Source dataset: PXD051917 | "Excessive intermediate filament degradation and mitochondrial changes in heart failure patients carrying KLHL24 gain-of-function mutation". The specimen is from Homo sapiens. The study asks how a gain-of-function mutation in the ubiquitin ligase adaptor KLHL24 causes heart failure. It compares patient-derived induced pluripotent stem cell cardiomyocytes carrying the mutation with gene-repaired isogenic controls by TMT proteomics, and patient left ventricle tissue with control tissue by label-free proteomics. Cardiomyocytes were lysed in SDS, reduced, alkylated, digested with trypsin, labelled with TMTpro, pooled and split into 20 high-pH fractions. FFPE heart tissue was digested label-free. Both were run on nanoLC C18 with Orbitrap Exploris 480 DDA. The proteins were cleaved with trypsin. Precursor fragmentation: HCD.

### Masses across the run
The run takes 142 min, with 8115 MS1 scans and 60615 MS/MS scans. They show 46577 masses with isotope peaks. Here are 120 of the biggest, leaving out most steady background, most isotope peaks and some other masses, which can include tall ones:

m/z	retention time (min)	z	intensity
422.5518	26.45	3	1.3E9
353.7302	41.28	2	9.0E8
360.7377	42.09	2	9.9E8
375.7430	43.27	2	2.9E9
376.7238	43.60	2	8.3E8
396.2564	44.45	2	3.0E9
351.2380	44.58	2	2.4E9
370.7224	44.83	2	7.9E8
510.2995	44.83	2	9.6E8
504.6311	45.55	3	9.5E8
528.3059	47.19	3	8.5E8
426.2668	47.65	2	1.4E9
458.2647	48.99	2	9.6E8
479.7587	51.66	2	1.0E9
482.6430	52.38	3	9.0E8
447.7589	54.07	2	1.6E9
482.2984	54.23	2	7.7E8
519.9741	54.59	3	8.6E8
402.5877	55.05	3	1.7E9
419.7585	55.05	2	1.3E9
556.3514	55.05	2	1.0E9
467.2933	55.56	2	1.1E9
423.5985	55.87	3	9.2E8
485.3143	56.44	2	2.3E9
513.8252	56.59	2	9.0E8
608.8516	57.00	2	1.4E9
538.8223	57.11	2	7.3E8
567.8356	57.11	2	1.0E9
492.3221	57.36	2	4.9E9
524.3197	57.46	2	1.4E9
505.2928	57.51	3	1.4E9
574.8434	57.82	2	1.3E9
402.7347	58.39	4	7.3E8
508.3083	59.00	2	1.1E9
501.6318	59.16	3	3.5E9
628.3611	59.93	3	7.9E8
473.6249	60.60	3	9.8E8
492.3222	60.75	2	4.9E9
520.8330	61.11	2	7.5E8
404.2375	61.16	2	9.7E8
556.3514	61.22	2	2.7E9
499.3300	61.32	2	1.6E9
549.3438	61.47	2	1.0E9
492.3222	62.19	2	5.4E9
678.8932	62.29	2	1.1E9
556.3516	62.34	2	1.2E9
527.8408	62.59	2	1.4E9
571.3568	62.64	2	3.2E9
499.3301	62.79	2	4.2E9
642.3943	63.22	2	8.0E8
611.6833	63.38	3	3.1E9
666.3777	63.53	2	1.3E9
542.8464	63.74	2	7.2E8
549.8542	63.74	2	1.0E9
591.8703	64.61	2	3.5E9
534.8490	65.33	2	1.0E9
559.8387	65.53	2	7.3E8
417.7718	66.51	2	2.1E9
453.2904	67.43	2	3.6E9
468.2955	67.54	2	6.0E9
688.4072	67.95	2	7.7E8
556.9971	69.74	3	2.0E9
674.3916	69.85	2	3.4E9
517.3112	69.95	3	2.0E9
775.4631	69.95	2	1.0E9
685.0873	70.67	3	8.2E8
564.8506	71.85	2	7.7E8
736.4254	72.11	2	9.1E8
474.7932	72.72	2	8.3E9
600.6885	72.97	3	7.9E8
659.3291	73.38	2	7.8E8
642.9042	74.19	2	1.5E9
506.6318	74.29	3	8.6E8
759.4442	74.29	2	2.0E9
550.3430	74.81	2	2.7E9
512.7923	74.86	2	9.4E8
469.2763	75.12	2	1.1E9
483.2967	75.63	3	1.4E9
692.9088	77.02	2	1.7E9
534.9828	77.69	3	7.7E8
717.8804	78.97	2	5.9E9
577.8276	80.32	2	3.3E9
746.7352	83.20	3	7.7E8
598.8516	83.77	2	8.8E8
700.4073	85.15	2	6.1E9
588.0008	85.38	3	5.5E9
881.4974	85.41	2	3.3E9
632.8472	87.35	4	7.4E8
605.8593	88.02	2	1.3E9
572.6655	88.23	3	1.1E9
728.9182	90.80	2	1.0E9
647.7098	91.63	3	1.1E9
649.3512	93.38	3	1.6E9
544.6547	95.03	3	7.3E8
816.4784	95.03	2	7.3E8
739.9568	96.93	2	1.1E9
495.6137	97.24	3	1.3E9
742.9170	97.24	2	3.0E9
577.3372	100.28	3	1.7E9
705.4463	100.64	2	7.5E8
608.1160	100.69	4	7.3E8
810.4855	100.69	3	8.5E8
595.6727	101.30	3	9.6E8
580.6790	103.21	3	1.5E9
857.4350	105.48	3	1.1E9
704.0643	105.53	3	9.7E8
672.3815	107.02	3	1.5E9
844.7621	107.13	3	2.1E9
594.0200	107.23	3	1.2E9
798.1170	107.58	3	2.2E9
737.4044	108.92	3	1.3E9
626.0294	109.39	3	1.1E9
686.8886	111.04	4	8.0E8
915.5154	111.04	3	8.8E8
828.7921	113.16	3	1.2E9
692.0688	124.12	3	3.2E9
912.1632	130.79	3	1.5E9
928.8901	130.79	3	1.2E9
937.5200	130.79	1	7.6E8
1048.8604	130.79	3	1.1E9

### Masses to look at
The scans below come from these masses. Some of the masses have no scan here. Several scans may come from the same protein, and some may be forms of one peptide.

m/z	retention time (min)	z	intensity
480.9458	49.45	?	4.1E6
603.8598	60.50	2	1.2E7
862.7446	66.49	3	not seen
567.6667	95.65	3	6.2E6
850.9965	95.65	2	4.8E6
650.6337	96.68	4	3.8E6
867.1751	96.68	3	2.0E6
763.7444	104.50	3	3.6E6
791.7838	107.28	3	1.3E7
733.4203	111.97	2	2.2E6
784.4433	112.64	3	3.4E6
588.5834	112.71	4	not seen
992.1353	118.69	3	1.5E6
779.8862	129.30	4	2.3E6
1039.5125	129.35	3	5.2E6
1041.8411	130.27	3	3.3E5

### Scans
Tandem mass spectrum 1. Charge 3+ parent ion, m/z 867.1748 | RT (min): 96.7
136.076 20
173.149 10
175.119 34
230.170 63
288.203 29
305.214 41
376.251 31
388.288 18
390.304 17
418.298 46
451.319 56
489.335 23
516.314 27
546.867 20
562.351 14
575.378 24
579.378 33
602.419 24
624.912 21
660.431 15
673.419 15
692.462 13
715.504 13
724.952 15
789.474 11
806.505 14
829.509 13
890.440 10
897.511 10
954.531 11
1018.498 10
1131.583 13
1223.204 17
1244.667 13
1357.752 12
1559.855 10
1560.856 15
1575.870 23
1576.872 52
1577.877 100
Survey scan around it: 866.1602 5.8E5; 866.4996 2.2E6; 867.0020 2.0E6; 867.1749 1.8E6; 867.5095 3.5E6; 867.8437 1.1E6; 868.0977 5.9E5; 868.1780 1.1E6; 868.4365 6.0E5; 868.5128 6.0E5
Explained peaks:
  451.32 y1
  579.38 y2
  692.46 y3
  806.51 y4
  418.30 b1
  546.87 b4^2
  575.38 b5^2
  624.91 b6^2
  660.43 b7^2
  724.95 b8^2
  789.47 b9^2
  897.51 b11^2
  954.53 b12^2
  562.35 y2-17
  390.30 a1
  305.21 intact tag
ID: [TMTpro]-IK[TMTpro]LEGVAEETDNLQK[TMTpro] (0.99)
Source protein: Laminin subunit alpha-1 (LAMA1, P25391)

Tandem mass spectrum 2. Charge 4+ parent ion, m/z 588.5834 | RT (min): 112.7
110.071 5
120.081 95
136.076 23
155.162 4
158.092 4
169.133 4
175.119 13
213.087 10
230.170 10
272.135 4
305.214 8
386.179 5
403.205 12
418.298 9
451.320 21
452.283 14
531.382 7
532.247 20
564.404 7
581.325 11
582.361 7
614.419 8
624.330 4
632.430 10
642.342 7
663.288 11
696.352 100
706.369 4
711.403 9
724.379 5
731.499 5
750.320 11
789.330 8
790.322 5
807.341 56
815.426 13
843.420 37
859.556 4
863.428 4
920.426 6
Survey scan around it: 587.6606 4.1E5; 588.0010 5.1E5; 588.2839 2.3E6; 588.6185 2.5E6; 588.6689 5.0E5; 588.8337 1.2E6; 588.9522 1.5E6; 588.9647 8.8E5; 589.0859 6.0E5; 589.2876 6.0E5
Explained peaks:
  451.32 y1
  582.36 y2
  711.40 y3
  418.30 b1
  531.38 b2
  632.43 b3
  731.50 b4
  859.56 b5
  614.42 b3-18
  305.21 intact tag
ID: [TMTpro]-IITVQLDENNPVEMK[TMTpro] (0.90)
Source protein: Laminin subunit alpha-1 (LAMA1, P25391)
Likely co-fragmented peptide: [TMTpro]-FEDFLGSMENNR, charge 3, m/z 588.28; its peaks: y1 175.12, y3 403.21, y4 532.25, b2 581.33, y5 663.29, b3 696.35, y6 750.32, y7 807.34, b4 843.42, y8 920.43

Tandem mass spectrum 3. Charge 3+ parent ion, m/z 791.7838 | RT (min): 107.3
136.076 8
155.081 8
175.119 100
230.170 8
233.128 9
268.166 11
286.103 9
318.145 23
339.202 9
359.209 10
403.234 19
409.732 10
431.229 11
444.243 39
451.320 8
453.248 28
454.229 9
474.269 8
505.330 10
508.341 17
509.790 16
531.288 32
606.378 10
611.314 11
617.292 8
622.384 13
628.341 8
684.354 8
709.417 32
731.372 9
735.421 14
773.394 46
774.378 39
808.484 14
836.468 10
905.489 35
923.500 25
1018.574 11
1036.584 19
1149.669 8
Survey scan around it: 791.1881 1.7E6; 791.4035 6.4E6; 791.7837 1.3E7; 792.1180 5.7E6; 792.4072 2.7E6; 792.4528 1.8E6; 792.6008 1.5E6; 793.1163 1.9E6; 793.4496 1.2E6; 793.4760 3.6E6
Explained peaks:
  451.32 y1
  508.34 y2
  622.38 y3
  709.42 y4
  808.48 y5
  505.33 b2
  606.38 b3
  735.42 b4
  836.47 b5
  923.50 b6
  1036.58 b7
  1149.67 b8
  905.49 b6-18
  1018.57 b7-18
ID: [TMTpro]-TVTETSLLSESLVSNGK[TMTpro] (0.99)
Source protein: Laminin subunit alpha-1 (LAMA1, P25391)

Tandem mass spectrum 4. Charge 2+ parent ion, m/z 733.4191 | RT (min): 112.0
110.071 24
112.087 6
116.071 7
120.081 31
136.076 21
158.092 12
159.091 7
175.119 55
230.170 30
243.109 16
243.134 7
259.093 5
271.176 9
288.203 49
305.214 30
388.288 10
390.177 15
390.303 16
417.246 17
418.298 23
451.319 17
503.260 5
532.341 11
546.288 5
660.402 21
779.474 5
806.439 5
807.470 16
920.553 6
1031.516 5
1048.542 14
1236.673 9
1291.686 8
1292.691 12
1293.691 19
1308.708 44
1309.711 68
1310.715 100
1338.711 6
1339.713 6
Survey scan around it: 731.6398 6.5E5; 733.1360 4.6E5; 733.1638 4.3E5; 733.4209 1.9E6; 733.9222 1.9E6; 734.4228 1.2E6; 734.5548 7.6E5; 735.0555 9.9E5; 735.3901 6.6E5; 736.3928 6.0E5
Explained peaks:
  175.12 y1
  288.20 y2
  417.25 y3
  546.29 y4
  806.44 y6
  1048.54 y8
  418.30 b1
  532.34 b2
  660.40 b3
  807.47 b4
  920.55 b5
  158.09 y1-17
  271.18 y2-17
  1031.52 y8-17
  390.30 a1
  779.47 a4
  390.18 internal NQF
  503.26 internal NQFI
  112.09 imm R-17
  120.08 imm F
  305.21 intact tag
ID: [TMTpro]-INQFIEEIR (0.99)
Source protein: Intraflagellar transport protein 74 homolog (IFT74, Q96LB3)

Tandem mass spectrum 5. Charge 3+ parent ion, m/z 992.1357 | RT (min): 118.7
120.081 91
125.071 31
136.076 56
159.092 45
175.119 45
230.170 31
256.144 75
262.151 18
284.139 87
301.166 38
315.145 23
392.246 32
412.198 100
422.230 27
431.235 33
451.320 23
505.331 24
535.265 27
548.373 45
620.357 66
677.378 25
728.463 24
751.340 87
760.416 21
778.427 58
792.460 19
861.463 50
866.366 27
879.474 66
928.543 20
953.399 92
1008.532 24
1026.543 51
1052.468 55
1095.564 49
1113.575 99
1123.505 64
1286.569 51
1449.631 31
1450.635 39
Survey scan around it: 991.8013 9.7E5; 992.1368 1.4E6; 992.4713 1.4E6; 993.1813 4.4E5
Explained peaks:
  175.12 y1
  262.15 y2
  535.27 y4
  751.34 y6
  866.37 y7
  953.40 y8
  1052.47 y9
  1123.51 y10
  1286.57 y11
  1449.63 y12
  392.25 b1
  505.33 b2
  620.36 b3
  677.38 b4
  778.43 b5
  879.47 b6
  1026.54 b7
  1113.58 b8
  760.42 b5-18
  861.46 b6-18
  1008.53 b7-18
  1095.56 b8-18
  256.14 internal PW-28
  284.14 internal PW
  315.15 internal WQ
  412.20 internal PWQ
  120.08 imm F
  136.08 imm Y
  159.09 imm W
  1450.64 y12 iso1
ID: [TMTpro]-SLDGTTFSPWQYYAVSDSEC[Carbamidomethyl]LSR at M+1 (0.99)
Source protein: Laminin subunit alpha-1 (LAMA1, P25391)

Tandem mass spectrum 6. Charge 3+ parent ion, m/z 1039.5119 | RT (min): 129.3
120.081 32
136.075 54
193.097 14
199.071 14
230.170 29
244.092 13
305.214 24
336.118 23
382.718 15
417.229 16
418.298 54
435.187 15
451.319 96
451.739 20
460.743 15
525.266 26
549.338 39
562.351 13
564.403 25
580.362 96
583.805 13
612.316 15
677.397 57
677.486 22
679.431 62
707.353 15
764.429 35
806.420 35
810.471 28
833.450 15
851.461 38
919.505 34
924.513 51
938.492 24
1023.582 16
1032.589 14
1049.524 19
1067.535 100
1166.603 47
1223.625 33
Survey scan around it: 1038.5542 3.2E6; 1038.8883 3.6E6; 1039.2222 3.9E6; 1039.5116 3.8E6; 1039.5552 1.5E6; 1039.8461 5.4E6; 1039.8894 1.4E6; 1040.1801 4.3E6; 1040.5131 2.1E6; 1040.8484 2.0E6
Explained peaks:
  451.32 y1
  580.36 y2
  679.43 y3
  810.47 y4
  924.51 y5
  1023.58 y6
  418.30 b1
  549.34 b2
  677.40 b3
  764.43 b4
  851.46 b5
  938.49 b6
  1067.54 b7
  1166.60 b8
  1223.63 b9
  562.35 y2-18
  833.45 b5-18
  1049.52 b7-18
  244.09 internal AGD
  336.12 internal GYD
  435.19 internal VGYD
  120.08 imm F
  136.08 imm Y
  305.21 intact tag
ID: [TMTpro]-IMQSSSEVGYDAMAGDFVNMVEK[TMTpro] (0.99)
Source protein: 60 kDa heat shock protein, mitochondrial (HSPD1, P10809)
Likely co-fragmented peptide: [TMTpro]-EGDTVIISC[Carbamidomethyl]TC[Carbamidomethyl]GNVPETWIILK[TMTpro], charge 3, m/z 1038.56; its peaks: y2 564.40, y3 677.49, b4 707.35, b5 806.42, b6 919.51, b7 1032.59

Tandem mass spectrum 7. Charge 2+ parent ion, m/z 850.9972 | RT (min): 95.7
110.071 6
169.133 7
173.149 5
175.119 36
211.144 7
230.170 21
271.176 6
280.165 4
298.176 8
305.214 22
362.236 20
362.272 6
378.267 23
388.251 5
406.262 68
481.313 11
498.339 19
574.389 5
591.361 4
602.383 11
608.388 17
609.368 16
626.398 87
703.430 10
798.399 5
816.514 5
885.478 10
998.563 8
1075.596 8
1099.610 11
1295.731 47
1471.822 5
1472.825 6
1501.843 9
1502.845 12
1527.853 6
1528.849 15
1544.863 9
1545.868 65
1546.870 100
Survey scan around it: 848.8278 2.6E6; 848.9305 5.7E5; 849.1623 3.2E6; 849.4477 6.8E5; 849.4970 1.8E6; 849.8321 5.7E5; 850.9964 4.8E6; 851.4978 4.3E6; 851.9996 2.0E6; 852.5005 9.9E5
Explained peaks:
  175.12 y1
  498.34 y4
  626.40 y5
  885.48 y8
  998.56 y9
  1099.61 y10
  1295.73 y12
  406.26 b1
  602.38 b3
  703.43 b4
  816.51 b5
  1075.60 b8
  271.18 y2-17
  481.31 y4-17
  609.37 y5-17
  378.27 a1
  574.39 a3
  211.14 internal PL
  280.17 internal PVT-18
  298.18 internal PVT
  305.21 intact tag
ID: [TMTpro]-TPVTLGSDQPLLR (0.99)
Source protein: Laminin subunit alpha-1 (LAMA1, P25391)

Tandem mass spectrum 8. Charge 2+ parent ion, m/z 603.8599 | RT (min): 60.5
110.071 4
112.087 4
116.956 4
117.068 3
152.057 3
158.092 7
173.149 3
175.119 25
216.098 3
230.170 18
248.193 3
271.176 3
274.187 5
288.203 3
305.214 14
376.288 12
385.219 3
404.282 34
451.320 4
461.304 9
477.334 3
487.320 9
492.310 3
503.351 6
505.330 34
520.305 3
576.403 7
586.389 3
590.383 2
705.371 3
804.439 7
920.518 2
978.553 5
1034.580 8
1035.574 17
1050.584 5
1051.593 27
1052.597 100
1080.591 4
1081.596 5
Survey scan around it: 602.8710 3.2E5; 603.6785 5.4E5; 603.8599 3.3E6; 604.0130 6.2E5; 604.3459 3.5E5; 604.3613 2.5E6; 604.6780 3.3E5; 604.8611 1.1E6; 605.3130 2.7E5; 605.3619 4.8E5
Explained peaks:
  175.12 y1
  288.20 y2
  404.28 b1
  503.35 b2
  590.38 b3
  158.09 y1-17
  271.18 y2-17
  385.22 y3-17
  376.29 a1
  112.09 imm R-17
  305.21 intact tag
ID: [TMTpro]-VVSQSNLR (0.99)
Source protein: Laminin subunit alpha-1 (LAMA1, P25391)

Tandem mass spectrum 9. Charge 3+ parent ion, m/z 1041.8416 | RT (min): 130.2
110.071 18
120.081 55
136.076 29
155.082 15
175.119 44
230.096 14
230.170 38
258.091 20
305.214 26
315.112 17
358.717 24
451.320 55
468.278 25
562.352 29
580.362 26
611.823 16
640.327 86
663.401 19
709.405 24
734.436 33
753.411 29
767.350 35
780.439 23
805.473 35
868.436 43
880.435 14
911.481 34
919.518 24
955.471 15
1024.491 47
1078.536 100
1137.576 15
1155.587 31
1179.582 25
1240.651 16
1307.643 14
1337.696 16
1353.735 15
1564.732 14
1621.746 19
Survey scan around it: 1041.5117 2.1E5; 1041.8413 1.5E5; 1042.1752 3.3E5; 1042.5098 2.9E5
Explained peaks:
  175.12 y1
  767.35 y6
  880.44 y7
  1078.54 y9
  1179.58 y10
  1307.64 y11
  1564.73 y13
  1621.75 y14
  468.28 b1
  640.33 b3
  753.41 b4
  868.44 b5
  955.47 b6
  1155.59 b8
  1024.49 b7-18
  1137.58 b8-18
  1337.70 b10-18
  155.08 internal GP
  230.10 internal PC[Carbamidomethyl]-28
  258.09 internal PC[Carbamidomethyl]
  315.11 internal GPC[Carbamidomethyl]
  120.08 imm F
  136.08 imm Y
  305.21 intact tag
ID: [TMTpro]-YGDLDSSLISFGPC[Carbamidomethyl]QTPTLGFC[Carbamidomethyl]VER (0.99)
Source protein: DNA topoisomerase 3-beta-1 (TOP3B, O95985)

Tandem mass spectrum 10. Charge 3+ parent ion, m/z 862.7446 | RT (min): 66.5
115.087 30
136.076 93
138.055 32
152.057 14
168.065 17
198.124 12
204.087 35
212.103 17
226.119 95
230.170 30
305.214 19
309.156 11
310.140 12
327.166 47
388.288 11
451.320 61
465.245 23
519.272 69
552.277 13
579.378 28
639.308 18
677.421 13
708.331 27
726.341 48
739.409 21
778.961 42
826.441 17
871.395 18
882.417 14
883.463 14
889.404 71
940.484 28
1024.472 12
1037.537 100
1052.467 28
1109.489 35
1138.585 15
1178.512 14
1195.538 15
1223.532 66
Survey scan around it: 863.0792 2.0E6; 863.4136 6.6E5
Explained peaks:
  451.32 y1
  579.38 y2
  739.41 y3
  826.44 y4
  883.46 y5
  940.48 y6
  1037.54 y7
  519.27 y7^2
  1138.59 y8
  465.25 b1
  552.28 b2
  639.31 b3
  726.34 b4
  889.40 b5
  1052.47 b6
  1109.49 b7
  1223.53 b8
  708.33 b4-18
  871.40 b5-18
  1024.47 a6
  1195.54 a8
  198.12 internal PQ-28
  212.10 internal NP
  226.12 internal PQ
  309.16 internal PQT-18
  327.17 internal PQT
  136.08 imm Y
  305.21 intact tag
ID: [TMTpro]-C[Carbamidomethyl]SSSYYGNPQTPGGSC[Carbamidomethyl]QK[TMTpro] (0.99)
Source protein: Laminin subunit alpha-1 (LAMA1, P25391)

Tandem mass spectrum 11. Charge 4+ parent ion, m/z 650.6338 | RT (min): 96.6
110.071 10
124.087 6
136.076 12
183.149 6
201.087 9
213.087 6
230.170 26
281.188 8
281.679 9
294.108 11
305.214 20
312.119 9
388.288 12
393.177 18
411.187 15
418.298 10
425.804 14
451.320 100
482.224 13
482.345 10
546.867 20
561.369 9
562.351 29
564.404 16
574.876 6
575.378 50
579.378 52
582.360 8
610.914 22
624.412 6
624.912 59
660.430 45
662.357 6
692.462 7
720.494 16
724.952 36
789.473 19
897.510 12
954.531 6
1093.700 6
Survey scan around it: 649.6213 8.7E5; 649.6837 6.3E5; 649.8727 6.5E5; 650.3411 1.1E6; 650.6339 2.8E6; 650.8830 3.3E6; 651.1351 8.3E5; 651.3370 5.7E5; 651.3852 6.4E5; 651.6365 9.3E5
Same neutral mass as scan 1, at another charge and at about the same time. Recurring here: scan 1's b7^2, b8^2, b9^2, b11^2, b12^2, y1, y2 and y3.
Explained peaks:
  451.32 y1
  579.38 y2
  692.46 y3
  418.30 b1
  425.80 b2^2
  482.35 b3^2
  546.87 b4^2
  575.38 b5^2
  624.91 b6^2
  660.43 b7^2
  724.95 b8^2
  789.47 b9^2
  897.51 b11^2
  954.53 b12^2
  561.37 y2-18
  562.35 y2-17
  281.68 y2-17^2
  201.09 internal AE
  305.21 intact tag
ID: [TMTpro]-IK[TMTpro]LEGVAEETDNLQK[TMTpro] (0.99)
Source protein: Laminin subunit alpha-1 (LAMA1, P25391)

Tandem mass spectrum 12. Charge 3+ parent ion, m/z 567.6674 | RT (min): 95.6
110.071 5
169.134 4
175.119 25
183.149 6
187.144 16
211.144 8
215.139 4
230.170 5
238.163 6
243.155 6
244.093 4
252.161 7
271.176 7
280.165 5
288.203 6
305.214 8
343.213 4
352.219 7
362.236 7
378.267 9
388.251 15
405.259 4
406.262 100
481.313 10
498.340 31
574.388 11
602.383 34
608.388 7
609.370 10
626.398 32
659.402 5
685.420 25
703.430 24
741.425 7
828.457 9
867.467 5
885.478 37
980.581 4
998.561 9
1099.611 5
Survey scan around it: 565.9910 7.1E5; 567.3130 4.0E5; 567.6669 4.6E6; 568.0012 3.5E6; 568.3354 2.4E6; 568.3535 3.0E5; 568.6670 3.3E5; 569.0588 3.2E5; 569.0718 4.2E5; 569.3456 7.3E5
The same neutral mass as scan 7, in a different charge state and at about the same time. Shared peaks include scan 7's b3, b4, y1, y4, y5, y8, y9 and y10.
Explained peaks:
  175.12 y1
  288.20 y2
  498.34 y4
  626.40 y5
  741.43 y6
  828.46 y7
  885.48 y8
  998.56 y9
  1099.61 y10
  406.26 b1
  602.38 b3
  703.43 b4
  271.18 y2-17
  481.31 y4-17
  609.37 y5-17
  867.47 y8-18
  685.42 b4-18
  378.27 a1
  574.39 a3
  183.15 internal PL-28
  187.14 internal TL-28
  211.14 internal PL
  215.14 internal TL
  244.09 internal DQ
  305.21 intact tag
ID: [TMTpro]-TPVTLGSDQPLLR (0.99)
Source protein: Laminin subunit alpha-1 (LAMA1, P25391)

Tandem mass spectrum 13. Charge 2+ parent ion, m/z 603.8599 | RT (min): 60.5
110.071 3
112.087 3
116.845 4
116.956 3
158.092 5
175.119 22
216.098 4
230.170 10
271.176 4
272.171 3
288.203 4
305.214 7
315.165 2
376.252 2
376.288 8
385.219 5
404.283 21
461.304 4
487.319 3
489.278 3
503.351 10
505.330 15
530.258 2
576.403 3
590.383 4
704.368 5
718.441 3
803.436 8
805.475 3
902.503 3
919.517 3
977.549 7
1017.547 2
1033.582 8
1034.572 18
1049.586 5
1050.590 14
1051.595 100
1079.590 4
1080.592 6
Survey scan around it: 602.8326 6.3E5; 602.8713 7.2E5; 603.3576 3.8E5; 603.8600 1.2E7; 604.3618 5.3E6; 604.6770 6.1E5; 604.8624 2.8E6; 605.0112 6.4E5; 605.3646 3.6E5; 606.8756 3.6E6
The same precursor as scan 8 and at about the same time. The peaks in common include scan 8's b1, b2, b3, y1 and y2.
Explained peaks:
  175.12 y1
  288.20 y2
  489.28 y4
  704.37 y6
  803.44 y7
  404.28 b1
  503.35 b2
  590.38 b3
  718.44 b4
  805.48 b5
  919.52 b6
  158.09 y1-17
  271.18 y2-17
  385.22 y3-17
  376.29 a1
  315.17 internal VSQ
  112.09 imm R-17
  305.21 intact tag
ID: [TMTpro]-VVSQSNLR (0.99)
Source protein: Laminin subunit alpha-1 (LAMA1, P25391)

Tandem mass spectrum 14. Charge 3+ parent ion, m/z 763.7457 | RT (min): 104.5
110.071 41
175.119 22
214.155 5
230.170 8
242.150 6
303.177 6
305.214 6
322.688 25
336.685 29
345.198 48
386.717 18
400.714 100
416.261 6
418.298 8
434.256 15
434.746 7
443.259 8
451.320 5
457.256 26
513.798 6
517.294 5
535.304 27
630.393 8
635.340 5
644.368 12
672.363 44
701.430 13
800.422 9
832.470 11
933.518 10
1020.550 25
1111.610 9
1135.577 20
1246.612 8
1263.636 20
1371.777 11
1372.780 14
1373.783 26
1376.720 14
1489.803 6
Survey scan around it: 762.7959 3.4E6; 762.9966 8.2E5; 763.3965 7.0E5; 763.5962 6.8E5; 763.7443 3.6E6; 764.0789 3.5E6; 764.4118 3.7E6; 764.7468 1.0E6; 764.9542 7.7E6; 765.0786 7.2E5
Explained peaks:
  175.12 y1
  303.18 y3
  416.26 y4
  630.39 y6
  701.43 y7
  832.47 y8
  933.52 y9
  1020.55 y10
  1135.58 y11
  1263.64 y12
  1376.72 y13
  1489.80 y14
  434.26 b1
  535.30 b2
  672.36 b3
  336.69 b3^2
  800.42 b4
  400.71 b4^2
  457.26 b5^2
  513.80 b6^2
  635.34 b8^2
  1246.61 y12-17
  517.29 b2-18
  644.37 a3
  214.16 internal QL-28
  242.15 internal QL
  110.07 imm H
  305.21 intact tag
ID: [TMTpro]-ETHQLLQDSTMATLLAGR (0.99)
Source protein: Laminin subunit alpha-1 (LAMA1, P25391)

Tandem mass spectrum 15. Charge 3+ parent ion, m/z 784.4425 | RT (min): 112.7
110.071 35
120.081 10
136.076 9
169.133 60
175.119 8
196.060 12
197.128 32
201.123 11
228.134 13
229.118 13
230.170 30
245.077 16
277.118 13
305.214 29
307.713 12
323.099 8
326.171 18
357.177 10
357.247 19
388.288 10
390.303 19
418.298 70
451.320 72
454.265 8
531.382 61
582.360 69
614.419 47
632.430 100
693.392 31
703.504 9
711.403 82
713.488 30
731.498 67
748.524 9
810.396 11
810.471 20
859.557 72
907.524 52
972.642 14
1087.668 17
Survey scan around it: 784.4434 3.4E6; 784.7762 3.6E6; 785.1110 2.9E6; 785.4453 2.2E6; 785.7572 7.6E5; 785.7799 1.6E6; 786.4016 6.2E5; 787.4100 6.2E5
Same neutral mass as scan 2, in a different charge state and at about the same time. Shared peaks include that scan's b1, b2, b3, b4, b5, y1, y2 and y3.
Explained peaks:
  451.32 y1
  582.36 y2
  711.40 y3
  810.47 y4
  907.52 y5
  454.27 y5^2
  418.30 b1
  531.38 b2
  632.43 b3
  731.50 b4
  859.56 b5
  972.64 b6
  1087.67 b7
  693.39 y3-18
  614.42 b3-18
  713.49 b4-18
  390.30 a1
  703.50 a4
  169.13 internal PV-28
  197.13 internal PV
  201.12 internal TV
  228.13 internal VQ
  229.12 internal LD
  245.08 internal DE
  326.17 internal PVE
  357.18 internal QLD
  305.21 intact tag
ID: [TMTpro]-IITVQLDENNPVEMK[TMTpro] (0.99)
Source protein: Laminin subunit alpha-1 (LAMA1, P25391)

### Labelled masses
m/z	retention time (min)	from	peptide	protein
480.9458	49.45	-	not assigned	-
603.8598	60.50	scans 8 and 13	[TMTpro]-VVSQSNLR	LAMA1
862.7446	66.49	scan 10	[TMTpro]-C[Carbamidomethyl]SSSYYGNPQTPGGSC[Carbamidomethyl]QK[TMTpro]	LAMA1
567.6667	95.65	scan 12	[TMTpro]-TPVTLGSDQPLLR	LAMA1
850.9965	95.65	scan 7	[TMTpro]-TPVTLGSDQPLLR	LAMA1
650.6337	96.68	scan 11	[TMTpro]-IK[TMTpro]LEGVAEETDNLQK[TMTpro]	LAMA1
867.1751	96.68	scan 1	[TMTpro]-IK[TMTpro]LEGVAEETDNLQK[TMTpro]	LAMA1
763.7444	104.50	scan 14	[TMTpro]-ETHQLLQDSTMATLLAGR	LAMA1
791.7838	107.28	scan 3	[TMTpro]-TVTETSLLSESLVSNGK[TMTpro]	LAMA1
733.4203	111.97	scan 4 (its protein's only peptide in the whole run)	[TMTpro]-INQFIEEIR	IFT74 (rests on one peptide)
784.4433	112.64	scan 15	[TMTpro]-IITVQLDENNPVEMK[TMTpro]	LAMA1
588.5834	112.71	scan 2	[TMTpro]-IITVQLDENNPVEMK[TMTpro]	LAMA1
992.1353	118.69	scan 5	[TMTpro]-SLDGTTFSPWQYYAVSDSEC[Carbamidomethyl]LSR at M+1	LAMA1
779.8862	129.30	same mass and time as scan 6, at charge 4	[TMTpro]-IMQSSSEVGYDAMAGDFVNMVEK[TMTpro]	HSPD1
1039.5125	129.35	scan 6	[TMTpro]-IMQSSSEVGYDAMAGDFVNMVEK[TMTpro]	HSPD1
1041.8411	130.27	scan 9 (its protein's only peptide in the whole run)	[TMTpro]-YGDLDSSLISFGPC[Carbamidomethyl]QTPTLGFC[Carbamidomethyl]VER	TOP3B (rests on one peptide)

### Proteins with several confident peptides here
- Scans 1, 2, 3, 5, 7, 8, 10, 11, 12, 13, 14 and 15: 8 peptides of Laminin subunit alpha-1 (LAMA1, P25391). These scans cover residues 140-162, 1168-1188, 1491-1508, 1617-1631, 1926-1942, 2052-2069 and 2594-2608 of its 3075 residues.